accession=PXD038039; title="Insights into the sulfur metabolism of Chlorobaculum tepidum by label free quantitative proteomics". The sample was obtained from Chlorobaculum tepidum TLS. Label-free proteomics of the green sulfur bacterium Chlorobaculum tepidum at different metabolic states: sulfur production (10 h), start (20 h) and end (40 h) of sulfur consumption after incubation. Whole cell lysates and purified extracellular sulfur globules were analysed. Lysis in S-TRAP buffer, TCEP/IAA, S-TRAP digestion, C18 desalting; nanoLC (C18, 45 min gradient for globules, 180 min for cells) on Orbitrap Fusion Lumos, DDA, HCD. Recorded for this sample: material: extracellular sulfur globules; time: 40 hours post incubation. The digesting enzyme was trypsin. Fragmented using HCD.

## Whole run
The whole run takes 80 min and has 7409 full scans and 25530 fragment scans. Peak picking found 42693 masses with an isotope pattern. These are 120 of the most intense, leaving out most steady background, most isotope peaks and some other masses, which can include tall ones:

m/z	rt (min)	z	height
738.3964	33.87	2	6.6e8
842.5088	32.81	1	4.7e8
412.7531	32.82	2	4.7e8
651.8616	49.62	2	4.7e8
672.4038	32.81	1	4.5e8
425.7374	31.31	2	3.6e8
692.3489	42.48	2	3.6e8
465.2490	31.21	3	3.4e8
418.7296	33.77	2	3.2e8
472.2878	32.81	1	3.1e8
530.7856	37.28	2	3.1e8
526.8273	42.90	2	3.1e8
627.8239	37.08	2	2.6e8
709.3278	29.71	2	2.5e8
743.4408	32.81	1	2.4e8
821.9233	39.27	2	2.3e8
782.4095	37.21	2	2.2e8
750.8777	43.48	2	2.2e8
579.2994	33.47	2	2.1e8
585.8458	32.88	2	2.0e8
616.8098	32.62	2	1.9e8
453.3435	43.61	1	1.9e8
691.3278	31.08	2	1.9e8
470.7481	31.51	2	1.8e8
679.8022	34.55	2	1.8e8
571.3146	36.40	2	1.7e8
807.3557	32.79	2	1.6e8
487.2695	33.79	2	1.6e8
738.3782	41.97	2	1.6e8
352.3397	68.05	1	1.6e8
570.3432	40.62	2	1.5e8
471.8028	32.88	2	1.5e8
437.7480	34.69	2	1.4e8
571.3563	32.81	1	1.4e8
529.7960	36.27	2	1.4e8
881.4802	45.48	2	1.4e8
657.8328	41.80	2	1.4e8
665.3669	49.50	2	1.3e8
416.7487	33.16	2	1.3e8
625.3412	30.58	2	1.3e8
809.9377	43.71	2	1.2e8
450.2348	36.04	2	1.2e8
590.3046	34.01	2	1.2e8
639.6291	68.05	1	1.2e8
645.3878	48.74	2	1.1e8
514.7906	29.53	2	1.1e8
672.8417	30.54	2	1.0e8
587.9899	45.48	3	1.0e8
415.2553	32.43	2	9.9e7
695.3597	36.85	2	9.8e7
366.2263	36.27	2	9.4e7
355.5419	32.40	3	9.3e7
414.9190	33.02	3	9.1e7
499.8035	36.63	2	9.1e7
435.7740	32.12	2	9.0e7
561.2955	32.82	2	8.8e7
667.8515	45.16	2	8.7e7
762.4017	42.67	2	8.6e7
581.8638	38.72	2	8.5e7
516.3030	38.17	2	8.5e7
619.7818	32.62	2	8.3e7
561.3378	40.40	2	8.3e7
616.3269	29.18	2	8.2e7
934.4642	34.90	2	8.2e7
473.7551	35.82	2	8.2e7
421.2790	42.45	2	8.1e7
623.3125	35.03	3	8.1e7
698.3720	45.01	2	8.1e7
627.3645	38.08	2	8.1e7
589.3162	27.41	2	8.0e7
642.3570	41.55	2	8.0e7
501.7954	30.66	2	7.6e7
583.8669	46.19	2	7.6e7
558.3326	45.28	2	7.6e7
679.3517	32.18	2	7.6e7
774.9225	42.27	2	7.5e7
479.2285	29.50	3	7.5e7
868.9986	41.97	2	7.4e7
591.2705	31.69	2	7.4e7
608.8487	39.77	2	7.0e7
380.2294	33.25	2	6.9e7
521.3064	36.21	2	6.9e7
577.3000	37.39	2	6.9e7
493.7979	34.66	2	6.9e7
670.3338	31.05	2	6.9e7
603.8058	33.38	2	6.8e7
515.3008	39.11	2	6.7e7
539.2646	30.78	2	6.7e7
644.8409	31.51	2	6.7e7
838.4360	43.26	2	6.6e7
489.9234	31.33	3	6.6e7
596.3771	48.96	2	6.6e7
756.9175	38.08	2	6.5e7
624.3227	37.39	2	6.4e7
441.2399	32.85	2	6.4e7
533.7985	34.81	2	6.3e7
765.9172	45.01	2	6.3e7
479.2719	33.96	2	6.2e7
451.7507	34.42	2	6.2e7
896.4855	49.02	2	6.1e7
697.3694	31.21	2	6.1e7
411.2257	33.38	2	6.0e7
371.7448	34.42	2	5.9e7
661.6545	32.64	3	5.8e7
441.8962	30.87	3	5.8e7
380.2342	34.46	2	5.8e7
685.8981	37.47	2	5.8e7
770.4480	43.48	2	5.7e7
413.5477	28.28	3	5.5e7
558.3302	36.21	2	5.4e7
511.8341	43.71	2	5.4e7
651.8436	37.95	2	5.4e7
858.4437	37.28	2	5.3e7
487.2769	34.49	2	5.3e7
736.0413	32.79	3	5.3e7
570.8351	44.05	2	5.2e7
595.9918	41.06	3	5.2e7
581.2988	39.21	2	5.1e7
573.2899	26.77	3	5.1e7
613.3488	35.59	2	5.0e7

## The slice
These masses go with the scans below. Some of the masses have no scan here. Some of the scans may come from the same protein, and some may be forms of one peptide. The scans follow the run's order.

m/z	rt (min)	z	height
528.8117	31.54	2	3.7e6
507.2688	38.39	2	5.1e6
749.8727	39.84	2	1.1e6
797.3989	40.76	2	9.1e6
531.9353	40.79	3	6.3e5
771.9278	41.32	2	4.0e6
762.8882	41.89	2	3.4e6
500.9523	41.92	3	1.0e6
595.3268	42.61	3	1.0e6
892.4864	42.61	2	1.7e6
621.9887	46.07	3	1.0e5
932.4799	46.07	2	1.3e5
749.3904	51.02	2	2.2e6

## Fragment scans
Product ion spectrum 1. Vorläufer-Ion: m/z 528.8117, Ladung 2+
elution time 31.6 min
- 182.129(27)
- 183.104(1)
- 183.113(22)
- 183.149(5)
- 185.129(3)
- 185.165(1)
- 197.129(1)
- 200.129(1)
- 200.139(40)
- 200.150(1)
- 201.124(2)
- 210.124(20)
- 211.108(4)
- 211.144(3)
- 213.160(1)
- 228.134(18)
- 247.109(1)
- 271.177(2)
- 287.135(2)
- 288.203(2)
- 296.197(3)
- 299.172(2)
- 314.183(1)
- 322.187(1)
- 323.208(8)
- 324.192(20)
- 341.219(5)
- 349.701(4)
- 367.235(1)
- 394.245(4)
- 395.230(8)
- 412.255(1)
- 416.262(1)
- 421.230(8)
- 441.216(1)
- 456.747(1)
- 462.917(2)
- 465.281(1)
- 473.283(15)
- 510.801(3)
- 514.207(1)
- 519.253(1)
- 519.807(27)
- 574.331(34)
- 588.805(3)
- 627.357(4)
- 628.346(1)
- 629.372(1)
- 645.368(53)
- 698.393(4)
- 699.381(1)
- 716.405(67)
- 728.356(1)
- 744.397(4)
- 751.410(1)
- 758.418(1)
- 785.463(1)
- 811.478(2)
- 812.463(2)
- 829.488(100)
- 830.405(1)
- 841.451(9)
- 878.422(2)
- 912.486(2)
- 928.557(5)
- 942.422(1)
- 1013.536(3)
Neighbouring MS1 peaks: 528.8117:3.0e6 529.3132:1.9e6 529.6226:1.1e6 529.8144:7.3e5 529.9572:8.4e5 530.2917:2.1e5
Peaks accounted for:
y2 288.203
y3 416.262
y4 473.283
y5 574.331
y6 645.368
y7 716.405
y8 829.488
y9 928.557
b2 228.134
b3 341.219
b4 412.255
y2-NH3 271.177
y6-H2O 627.357
y6-NH3 628.346
y6-H2O 2+ 314.183
y7-H2O 698.393
y7-NH3 699.381
y7-H2O 2+ 349.701
y8-H2O 811.478
y8-NH3 812.463
b2-H2O 210.124
b2-NH3 211.108
b3-H2O 323.208
b3-NH3 324.192
b4-H2O 394.245
b4-NH3 395.230
b5-H2O 465.281
b8-H2O 751.410
a2 200.139
precursor-H2O 2+ 519.807
internal LA 185.129
internal VL-CO 185.165
internal VL 213.160
internal TGQ 287.135
internal GQI 299.172
Proposed sequence: QVLAATGQIR, confident
Source protein: Glutamate 5-kinase (proB, Q8KCG4)
Likely co-fragmented peptide: ISPLYTAPPKTENR [z=3] - b2 201.124, y4 519.253, y6 744.397, y7 841.451, y8 912.486, y9 1013.536

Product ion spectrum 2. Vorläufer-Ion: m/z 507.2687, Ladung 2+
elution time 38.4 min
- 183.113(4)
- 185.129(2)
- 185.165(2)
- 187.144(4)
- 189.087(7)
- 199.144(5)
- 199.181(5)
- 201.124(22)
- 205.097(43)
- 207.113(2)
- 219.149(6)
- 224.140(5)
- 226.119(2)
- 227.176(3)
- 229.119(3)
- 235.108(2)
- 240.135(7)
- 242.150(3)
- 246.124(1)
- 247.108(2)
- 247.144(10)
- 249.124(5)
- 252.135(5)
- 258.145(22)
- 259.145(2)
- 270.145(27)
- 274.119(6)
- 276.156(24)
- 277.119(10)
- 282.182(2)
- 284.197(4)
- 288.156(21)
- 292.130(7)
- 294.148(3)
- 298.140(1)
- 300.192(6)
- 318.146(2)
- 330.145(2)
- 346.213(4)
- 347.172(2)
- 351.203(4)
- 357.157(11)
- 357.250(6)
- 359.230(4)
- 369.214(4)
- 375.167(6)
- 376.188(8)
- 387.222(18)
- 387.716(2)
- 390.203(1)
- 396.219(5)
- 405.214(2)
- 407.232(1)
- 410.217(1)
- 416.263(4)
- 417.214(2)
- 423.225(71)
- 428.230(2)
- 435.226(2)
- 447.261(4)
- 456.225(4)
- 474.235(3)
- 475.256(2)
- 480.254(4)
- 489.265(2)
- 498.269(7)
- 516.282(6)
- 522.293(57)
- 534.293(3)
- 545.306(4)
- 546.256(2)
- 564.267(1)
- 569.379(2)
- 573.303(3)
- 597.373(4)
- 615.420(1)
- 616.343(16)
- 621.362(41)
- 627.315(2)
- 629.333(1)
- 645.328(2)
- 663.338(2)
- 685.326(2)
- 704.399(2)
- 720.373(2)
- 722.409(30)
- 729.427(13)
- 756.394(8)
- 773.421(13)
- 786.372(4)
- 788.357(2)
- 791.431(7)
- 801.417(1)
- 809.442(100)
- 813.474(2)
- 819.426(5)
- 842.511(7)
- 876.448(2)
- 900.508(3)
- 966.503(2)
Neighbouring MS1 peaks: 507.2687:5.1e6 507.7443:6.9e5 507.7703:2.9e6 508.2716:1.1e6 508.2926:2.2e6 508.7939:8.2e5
Peaks accounted for:
y2 276.156
y3 423.225
y4 522.293
y5 621.362
y6 722.409
y7 809.442
b2 205.097
b3 292.130
y2-H2O 258.145
y3-H2O 405.214
y6-H2O 704.399
y7-H2O 791.431
y7-H2O 2+ 396.219
b3-H2O 274.119
b4-H2O 375.167
b5-H2O 474.235
b6-H2O 573.303
b7-H2O 720.373
precursor-H2O 2+ 498.269
internal TV-H2O 183.113
internal ST 189.087
internal VV 199.144
internal TV 201.124
internal FS-CO 207.113
internal VF-CO 219.149
internal FS 235.108
internal VF 247.144
internal FE-CO 249.124
internal STV-H2O 270.145
internal FE 277.119
internal TVV-H2O 282.182
internal STV 288.156
internal TVV 300.192
internal VVF 346.213
internal VFE 376.188
internal STVV 387.222
internal FSTV 435.226
internal TVVF 447.261
internal VVFE 475.256
Proposed sequence: GFSTVVFEK, confident
Source protein: Carotenoid isomerase, putative (CT0649, Q8KEN7)

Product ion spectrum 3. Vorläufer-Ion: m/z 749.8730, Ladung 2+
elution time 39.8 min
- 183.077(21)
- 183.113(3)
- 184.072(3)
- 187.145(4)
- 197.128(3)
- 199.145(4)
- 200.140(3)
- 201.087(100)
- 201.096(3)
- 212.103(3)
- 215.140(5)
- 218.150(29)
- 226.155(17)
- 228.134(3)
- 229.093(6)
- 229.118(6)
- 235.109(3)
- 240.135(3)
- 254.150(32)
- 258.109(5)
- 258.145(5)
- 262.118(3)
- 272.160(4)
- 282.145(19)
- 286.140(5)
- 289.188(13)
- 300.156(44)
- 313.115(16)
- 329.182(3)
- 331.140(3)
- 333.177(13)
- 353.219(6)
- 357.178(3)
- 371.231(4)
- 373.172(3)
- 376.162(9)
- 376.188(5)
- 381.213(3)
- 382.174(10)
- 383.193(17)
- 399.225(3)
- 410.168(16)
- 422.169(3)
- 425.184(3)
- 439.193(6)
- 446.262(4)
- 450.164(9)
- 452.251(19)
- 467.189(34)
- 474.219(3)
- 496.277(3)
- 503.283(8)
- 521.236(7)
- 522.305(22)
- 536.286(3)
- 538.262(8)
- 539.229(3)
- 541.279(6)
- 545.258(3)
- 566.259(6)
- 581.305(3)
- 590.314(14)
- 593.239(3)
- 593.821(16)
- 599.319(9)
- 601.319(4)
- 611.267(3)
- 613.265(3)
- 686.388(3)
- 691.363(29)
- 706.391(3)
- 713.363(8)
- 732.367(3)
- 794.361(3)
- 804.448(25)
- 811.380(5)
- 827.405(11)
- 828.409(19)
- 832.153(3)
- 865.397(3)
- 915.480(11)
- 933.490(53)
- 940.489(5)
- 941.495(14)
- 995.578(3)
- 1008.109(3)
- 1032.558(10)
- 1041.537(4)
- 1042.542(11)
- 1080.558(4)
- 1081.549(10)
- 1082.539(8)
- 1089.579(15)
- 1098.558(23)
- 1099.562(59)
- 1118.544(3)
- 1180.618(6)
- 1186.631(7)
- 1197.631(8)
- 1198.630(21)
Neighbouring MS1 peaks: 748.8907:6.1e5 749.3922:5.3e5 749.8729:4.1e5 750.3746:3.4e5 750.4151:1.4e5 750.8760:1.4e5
Peaks accounted for:
y2 218.150
y3 333.177
y4 446.262
y5 503.283
y6 590.314
y7 691.363
y8 804.448
y9 933.490
y10 1032.558
y11 1089.579
y12 1186.631
y12 2+ 593.821
b3 313.115
b4 410.168
b5 467.189
b6 566.259
y2-H2O 200.140
y9-H2O 915.480
y11-H2O 2+ 536.286
b5-NH3 450.164
a4 382.174
a5 439.193
a6 538.262
internal SGL-H2O 240.135
internal PGV 254.150
internal SGL 258.145
internal GVE 286.140
internal GLDA 357.178
internal SGLD 373.172
internal PGVE 383.193
internal PGVEI 496.277
Proposed sequence: [-17.0265]-QSNPGVEITSGLDAK, confident
Source protein: Peptidyl-prolyl cis-trans isomerase, PpiC-type (CT0203, Q8KFW7)
Likely co-fragmented peptide: EAVVGTLNNFYAAK [z=2] - b2 201.087, y3 289.188, b3 300.156, b4 399.225, y4 452.251, y5 599.319, y6 713.363, y7 827.405, y8 940.489, y9 1041.537, y10 1098.558, y11 1197.631

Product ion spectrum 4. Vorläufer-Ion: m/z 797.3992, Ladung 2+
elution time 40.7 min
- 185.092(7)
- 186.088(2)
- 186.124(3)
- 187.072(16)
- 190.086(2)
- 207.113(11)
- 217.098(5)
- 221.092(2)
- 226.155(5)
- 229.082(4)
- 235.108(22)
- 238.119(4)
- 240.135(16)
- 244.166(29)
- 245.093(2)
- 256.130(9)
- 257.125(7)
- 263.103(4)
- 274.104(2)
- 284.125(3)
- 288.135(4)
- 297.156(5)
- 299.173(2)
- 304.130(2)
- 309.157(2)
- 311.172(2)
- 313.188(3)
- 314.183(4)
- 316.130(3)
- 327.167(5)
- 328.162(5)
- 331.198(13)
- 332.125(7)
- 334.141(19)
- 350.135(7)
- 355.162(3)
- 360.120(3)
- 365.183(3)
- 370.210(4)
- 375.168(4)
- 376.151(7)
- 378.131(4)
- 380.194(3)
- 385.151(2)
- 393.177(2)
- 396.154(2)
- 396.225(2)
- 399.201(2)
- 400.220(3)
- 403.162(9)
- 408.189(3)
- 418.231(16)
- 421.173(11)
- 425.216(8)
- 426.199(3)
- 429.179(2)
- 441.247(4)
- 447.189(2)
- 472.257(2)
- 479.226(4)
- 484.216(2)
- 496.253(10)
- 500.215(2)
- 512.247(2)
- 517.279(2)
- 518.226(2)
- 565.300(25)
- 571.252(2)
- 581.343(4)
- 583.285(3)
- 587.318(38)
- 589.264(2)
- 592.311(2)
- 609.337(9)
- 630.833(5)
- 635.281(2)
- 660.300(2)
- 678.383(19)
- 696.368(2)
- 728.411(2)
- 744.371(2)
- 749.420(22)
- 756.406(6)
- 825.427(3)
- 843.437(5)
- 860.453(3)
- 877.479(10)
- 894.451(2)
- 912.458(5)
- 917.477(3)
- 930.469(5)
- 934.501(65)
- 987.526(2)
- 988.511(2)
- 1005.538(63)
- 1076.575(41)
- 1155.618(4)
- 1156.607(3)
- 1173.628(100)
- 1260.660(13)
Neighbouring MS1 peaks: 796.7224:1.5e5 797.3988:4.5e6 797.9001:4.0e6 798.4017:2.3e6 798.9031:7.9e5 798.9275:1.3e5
Peaks accounted for:
y2 244.166
y3 331.198
y4 418.231
y5 565.300
y6 678.383
y7 749.420
y8 877.479
y9 934.501
y10 1005.538
y11 1076.575
y12 1173.628
y12 2+ 587.318
y13 1260.660
y13 2+ 630.833
b2 187.072
b3 334.141
b4 421.173
b5 518.226
b6 589.264
b7 660.300
y2-H2O 226.155
y3-H2O 313.188
y4-H2O 400.220
y8-NH3 860.453
y9-NH3 917.477
y10-H2O 987.526
y10-NH3 988.511
y12-H2O 1155.618
y12-NH3 1156.607
b3-H2O 316.130
b4-H2O 403.162
b5-H2O 500.215
b6-H2O 571.252
a4 393.177
internal SP 185.092
internal GQ 186.088
internal FS-CO 207.113
internal FS-H2O 217.098
internal FS 235.108
internal SPA-H2O 238.119
internal PAA 240.135
internal SPA 256.130
internal AGQ 257.125
internal DF 263.103
internal PAAG 297.156
internal SPAA 327.167
internal AAGQ 328.162
internal DFS-H2O 332.125
internal DFS 350.135
internal GQAL 370.210
internal PAAGQ 425.216
internal DFSP 447.189
internal PAAGQA 496.253
Proposed sequence: ADFSPAAGQALFSSPK, confident
Source protein: Peptidyl-prolyl cis-trans isomerase, PpiC-type (CT0203, Q8KFW7)

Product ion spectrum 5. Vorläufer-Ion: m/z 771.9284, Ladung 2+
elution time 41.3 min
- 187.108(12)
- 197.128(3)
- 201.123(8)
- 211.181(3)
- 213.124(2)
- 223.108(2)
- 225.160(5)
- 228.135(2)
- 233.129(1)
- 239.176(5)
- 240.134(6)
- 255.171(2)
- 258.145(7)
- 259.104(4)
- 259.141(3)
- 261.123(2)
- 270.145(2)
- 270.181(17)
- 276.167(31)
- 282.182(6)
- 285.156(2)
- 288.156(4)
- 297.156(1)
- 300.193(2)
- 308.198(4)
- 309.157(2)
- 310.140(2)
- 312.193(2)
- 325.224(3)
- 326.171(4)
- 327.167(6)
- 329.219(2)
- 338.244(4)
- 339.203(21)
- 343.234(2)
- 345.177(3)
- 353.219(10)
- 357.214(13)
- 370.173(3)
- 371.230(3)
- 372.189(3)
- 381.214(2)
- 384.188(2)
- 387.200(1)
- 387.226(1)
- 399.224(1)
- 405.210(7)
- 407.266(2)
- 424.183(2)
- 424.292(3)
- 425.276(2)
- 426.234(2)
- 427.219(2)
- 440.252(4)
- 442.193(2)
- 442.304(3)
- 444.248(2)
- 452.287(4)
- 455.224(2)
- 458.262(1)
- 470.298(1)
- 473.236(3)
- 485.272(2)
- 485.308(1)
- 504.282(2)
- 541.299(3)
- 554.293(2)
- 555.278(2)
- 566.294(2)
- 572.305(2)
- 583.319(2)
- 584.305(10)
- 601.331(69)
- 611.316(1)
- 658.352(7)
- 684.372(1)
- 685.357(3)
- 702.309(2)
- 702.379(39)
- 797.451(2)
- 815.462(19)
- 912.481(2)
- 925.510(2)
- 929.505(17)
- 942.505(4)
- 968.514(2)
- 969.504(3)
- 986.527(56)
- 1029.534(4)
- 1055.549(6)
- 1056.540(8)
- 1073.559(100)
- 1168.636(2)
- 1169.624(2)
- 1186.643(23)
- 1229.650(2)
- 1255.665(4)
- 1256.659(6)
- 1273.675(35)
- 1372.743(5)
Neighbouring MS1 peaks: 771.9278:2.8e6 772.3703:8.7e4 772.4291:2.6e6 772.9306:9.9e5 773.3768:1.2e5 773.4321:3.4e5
Peaks accounted for:
y2 276.167
y3 405.210
y4 504.282
y5 601.331
y6 702.379
y7 815.462
y8 929.505
y9 986.527
y10 1073.559
y11 1186.643
y12 1273.675
y13 1372.743
b3 270.181
b4 357.214
b5 470.298
y2-NH3 259.141
y3-H2O 387.200
y5-H2O 583.319
y5-NH3 584.305
y6-H2O 684.372
y6-NH3 685.357
y7-H2O 797.451
y8-NH3 912.481
y9-H2O 968.514
y9-NH3 969.504
y10-H2O 1055.549
y10-NH3 1056.540
y11-H2O 1168.636
y11-NH3 1169.624
y12-H2O 1255.665
y12-NH3 1256.659
b4-H2O 339.203
b5-H2O 452.287
a4 329.219
a5 442.304
internal VS 187.108
internal PV 197.128
internal SL 201.123
internal NL 228.135
internal LSG-H2O 240.134
internal LSG 258.145
internal SGN 259.104
internal SLS-H2O 270.145
internal IVS-H2O 282.182
internal GNL 285.156
internal SLS 288.156
internal IVS 300.193
internal LTP 312.193
internal PVE 326.171
internal SLSG 345.177
internal LSGN 372.189
internal VSLS 387.226
internal NLTP 426.234
internal TPVE 427.219
Proposed sequence: GIVSLSGNLTPVETR, confident
Source protein: Glutamate 5-kinase (proB, Q8KCG4)

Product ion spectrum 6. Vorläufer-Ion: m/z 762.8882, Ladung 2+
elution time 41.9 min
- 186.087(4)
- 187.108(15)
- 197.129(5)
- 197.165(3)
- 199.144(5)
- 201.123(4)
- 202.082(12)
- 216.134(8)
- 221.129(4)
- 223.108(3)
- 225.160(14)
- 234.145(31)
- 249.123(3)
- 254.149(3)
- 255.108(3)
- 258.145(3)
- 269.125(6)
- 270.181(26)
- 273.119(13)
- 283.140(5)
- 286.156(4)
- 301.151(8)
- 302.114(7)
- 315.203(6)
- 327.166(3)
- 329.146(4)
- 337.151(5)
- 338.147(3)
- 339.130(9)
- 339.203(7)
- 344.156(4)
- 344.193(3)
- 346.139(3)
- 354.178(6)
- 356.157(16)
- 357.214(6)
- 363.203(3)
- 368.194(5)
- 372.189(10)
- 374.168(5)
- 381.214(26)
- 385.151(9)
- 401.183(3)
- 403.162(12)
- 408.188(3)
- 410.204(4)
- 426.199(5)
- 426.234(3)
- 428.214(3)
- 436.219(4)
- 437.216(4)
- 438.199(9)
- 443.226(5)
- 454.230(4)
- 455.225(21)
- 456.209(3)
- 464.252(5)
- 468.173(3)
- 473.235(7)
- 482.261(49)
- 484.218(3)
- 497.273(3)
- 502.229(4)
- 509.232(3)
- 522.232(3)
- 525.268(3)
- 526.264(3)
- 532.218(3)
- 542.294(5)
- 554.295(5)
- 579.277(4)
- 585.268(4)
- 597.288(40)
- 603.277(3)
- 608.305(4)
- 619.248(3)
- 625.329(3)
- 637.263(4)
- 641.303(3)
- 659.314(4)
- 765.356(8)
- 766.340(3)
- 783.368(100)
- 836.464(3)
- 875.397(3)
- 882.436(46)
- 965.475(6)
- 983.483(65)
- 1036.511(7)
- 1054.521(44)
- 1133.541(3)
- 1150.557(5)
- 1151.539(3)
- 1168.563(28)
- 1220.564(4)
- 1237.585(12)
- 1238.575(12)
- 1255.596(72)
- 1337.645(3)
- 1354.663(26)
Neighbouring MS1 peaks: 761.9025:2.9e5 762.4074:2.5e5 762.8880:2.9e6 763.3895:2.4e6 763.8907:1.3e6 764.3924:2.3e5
Peaks accounted for:
y2 234.145
y3 381.214
y4 482.261
y5 597.288
y6 783.368
y7 882.436
y8 983.483
y9 1054.521
y10 1168.563
y11 1255.596
y12 1354.663
b3 270.181
b4 357.214
b6 542.294
y2-H2O 216.134
y3-H2O 363.203
y4-H2O 464.252
y5-H2O 579.277
y6-H2O 765.356
y6-NH3 766.340
y8-H2O 965.475
y9-H2O 1036.511
y10-H2O 1150.557
y10-NH3 1151.539
y11-H2O 1237.585
y11-NH3 1238.575
y12-NH3 1337.645
b4-H2O 339.203
b5-NH3 454.230
b6-NH3 525.268
b7-H2O 625.329
internal NA 186.087
internal VS 187.108
internal VV 199.144
internal TV 201.123
internal SN 202.082
internal TF-CO 221.129
internal TF 249.123
internal SNA-H2O 255.108
internal SNA 273.119
internal VSN-H2O 283.140
internal VW 286.156
internal VSN 301.151
internal WD 302.114
internal VSNA 372.189
internal SNAT 374.168
internal WDT-H2O 385.151
internal VWD 401.183
internal WDT 403.162
internal TVWD 502.229
Proposed sequence: AVVSNATVWDTFSK, confident
Source protein: Carotenoid isomerase, putative (CT0649, Q8KEN7)

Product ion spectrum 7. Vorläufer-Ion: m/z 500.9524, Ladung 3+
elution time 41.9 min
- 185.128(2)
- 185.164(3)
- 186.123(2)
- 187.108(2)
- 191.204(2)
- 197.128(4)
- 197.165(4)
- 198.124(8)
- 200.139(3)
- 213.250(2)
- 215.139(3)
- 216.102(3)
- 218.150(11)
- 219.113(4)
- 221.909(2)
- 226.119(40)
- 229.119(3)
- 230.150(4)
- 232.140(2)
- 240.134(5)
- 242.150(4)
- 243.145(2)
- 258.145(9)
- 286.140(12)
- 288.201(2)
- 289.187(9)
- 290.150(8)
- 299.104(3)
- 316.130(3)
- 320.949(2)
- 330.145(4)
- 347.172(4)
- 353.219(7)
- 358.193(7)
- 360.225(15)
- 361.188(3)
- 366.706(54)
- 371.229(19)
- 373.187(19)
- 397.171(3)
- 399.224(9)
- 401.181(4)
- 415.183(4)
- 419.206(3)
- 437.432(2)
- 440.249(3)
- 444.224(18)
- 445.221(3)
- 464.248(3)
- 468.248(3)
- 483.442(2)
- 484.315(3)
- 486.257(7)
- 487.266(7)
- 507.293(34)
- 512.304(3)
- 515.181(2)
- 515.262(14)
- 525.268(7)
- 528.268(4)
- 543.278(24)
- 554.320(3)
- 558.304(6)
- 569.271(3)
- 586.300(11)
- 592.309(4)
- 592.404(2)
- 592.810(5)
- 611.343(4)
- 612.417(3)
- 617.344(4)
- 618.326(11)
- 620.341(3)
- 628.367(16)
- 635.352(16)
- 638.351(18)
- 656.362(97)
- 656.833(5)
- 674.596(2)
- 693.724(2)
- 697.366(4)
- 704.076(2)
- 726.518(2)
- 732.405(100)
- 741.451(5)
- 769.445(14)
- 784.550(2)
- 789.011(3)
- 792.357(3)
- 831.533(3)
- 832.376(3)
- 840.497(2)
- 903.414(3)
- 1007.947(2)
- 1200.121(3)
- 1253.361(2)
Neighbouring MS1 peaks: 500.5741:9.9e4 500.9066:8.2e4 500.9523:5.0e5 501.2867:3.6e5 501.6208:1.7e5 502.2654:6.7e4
Peaks accounted for:
y2 218.150
y3 289.187
y4 360.225
y5 507.293
y6 635.352
y7 732.405
y7 2+ 366.706
b2 258.145
b3 371.229
b4 486.257
b5 543.278
b6 656.362
b7 769.445
y2-H2O 200.139
y6-NH3 618.326
y7-NH3 2+ 358.193
b2-H2O 240.134
b3-H2O 353.219
b4-H2O 468.248
b5-H2O 525.268
b6-H2O 638.351
a2 230.150
a6 628.367
a7 741.451
internal PQ-CO 198.124
internal FA 219.113
internal PQ 226.119
internal ID 229.119
internal IDG 286.140
internal FAA 290.150
internal QFA 347.172
internal FAAA 361.188
internal PQF 373.187
internal IDGL 399.224
internal EIDG 415.183
internal PQFA 444.224
internal PQFAA 515.262
internal PQFAAA 586.300
Proposed sequence: KEIDGLIPQFAAAK, confident
Source protein: Peptidyl-prolyl cis-trans isomerase, PpiC-type (CT0203, Q8KFW7)

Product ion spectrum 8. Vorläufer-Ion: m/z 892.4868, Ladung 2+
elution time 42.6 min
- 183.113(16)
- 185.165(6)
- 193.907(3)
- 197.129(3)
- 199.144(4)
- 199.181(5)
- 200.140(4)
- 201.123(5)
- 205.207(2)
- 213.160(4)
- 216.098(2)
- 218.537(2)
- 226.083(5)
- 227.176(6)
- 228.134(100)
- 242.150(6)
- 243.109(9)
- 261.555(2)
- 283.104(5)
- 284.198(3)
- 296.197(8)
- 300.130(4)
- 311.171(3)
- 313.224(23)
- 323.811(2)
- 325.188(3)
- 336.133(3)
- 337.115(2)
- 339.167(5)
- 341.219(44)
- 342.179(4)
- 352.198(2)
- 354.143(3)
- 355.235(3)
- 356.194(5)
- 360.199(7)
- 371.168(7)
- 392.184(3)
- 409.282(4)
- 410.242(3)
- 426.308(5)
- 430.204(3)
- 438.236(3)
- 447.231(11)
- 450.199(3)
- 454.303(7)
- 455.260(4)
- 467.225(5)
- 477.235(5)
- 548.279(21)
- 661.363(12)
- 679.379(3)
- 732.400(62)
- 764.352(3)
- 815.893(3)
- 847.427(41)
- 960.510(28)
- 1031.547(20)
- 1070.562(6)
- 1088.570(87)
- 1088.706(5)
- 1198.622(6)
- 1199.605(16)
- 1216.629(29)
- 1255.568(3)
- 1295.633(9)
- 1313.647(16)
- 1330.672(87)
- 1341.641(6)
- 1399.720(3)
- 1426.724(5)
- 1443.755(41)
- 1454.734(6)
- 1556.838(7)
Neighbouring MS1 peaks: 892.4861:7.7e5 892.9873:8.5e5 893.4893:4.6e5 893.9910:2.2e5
Peaks accounted for:
y3 360.199
y4 447.231
y5 548.279
y6 661.363
y7 732.400
y8 847.427
y9 960.510
y10 1031.547
y11 1088.570
y12 1216.629
y13 1330.672
y14 1443.755
y15 1556.838
b3 228.134
b4 341.219
b5 454.303
y4-NH3 430.204
y11-H2O 1070.562
y12-H2O 1198.622
y12-NH3 1199.605
y13-NH3 1313.647
y14-NH3 1426.724
b7-NH3 679.379
a3 200.140
a4 313.224
a5 426.308
internal VI-CO 185.165
internal II-CO 199.181
internal VI 213.160
internal II 227.176
internal GAI 242.150
internal NQ 243.109
internal AVI 284.198
internal NQG 300.130
internal INQ 356.194
internal NQGA 371.168
Proposed sequence: GAVIINQGAIDALTSGQR, confident
Source protein: Glutamate 5-kinase (proB, Q8KCG4)

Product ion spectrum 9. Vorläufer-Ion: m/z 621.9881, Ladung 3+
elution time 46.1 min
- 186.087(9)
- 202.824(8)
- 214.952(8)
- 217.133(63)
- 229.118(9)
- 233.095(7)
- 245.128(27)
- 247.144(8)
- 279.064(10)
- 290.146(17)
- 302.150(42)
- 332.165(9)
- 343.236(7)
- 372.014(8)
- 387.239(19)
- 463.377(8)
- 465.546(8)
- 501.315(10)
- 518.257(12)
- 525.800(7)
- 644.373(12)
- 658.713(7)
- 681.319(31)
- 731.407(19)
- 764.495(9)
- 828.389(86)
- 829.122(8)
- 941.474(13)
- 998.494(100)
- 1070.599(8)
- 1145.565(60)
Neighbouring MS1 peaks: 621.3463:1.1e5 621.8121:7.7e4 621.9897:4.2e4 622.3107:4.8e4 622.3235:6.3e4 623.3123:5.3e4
Peaks accounted for:
y4 501.315
y6 731.407
y9 1070.599
b2 233.095
b3 332.165
Proposed sequence: TMVFVTDPELTEVVQR, fairly confident
Source protein: Peptidyl-prolyl cis-trans isomerase, PpiC-type (CT0203, Q8KFW7)

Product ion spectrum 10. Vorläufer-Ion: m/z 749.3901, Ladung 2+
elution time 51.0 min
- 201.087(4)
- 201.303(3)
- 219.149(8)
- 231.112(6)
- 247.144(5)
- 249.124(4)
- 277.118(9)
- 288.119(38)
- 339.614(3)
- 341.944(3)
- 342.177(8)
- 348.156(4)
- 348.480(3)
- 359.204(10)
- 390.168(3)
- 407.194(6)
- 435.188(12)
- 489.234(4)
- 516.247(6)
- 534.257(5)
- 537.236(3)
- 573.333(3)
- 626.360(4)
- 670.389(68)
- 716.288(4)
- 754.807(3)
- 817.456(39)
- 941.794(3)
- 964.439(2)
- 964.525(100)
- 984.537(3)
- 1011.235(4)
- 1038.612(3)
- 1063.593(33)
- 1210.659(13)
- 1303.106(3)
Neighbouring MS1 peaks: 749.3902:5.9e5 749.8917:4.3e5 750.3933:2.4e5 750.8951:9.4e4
Peaks accounted for:
y3 359.204
y5 573.333
y6 670.389
y7 817.456
y8 964.525
y9 1063.593
y10 1210.659
b3 288.119
b4 435.188
b5 534.257
y3-NH3 342.177
b5-H2O 516.247
a4 407.194
internal AE 201.087
internal FV-CO 219.149
internal FV 247.144
internal EF-CO 249.124
internal EF 277.118
internal AEF 348.156
Proposed sequence: SAEFVFFPLTPSR, confident
Source protein: Peptidyl-prolyl cis-trans isomerase, PpiC-type (CT0203, Q8KFW7)

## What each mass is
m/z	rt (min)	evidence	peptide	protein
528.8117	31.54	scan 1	QVLAATGQIR	proB
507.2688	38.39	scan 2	GFSTVVFEK	Carotenoid isomerase, putative (Q8KEN7)
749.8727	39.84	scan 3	[-17.0265]-QSNPGVEITSGLDAK	Peptidyl-prolyl cis-trans isomerase, PpiC-type (Q8KFW7)
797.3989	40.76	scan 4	ADFSPAAGQALFSSPK	Peptidyl-prolyl cis-trans isomerase, PpiC-type (Q8KFW7)
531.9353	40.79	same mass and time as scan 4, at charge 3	ADFSPAAGQALFSSPK	Peptidyl-prolyl cis-trans isomerase, PpiC-type (Q8KFW7)
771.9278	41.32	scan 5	GIVSLSGNLTPVETR	proB
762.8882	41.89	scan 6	AVVSNATVWDTFSK	Carotenoid isomerase, putative (Q8KEN7)
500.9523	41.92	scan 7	KEIDGLIPQFAAAK	Peptidyl-prolyl cis-trans isomerase, PpiC-type (Q8KFW7)
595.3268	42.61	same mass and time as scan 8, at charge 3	GAVIINQGAIDALTSGQR	proB
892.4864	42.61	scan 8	GAVIINQGAIDALTSGQR	proB
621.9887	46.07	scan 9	TMVFVTDPELTEVVQR	Peptidyl-prolyl cis-trans isomerase, PpiC-type (Q8KFW7)
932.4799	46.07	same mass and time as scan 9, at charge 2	TMVFVTDPELTEVVQR	Peptidyl-prolyl cis-trans isomerase, PpiC-type (Q8KFW7)
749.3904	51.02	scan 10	SAEFVFFPLTPSR	Peptidyl-prolyl cis-trans isomerase, PpiC-type (Q8KFW7)

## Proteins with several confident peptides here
- Scans 1, 5 and 8: 3 peptides of Glutamate 5-kinase (proB, Q8KCG4). These scans cover residues 62-86 and 278-295 of its 361 residues.
- Scans 2 and 6: 2 peptides of Carotenoid isomerase, putative (CT0649, Q8KEN7). These scans cover residues 24-32 and 281-294 of its 500 residues.
- Scans 3, 4, 7, 9 and 10: 5 peptides of Peptidyl-prolyl cis-trans isomerase, PpiC-type (CT0203, Q8KFW7). These scans cover residues 70-84, 181-196, 244-256, 264-277 and 300-315 of its 700 residues.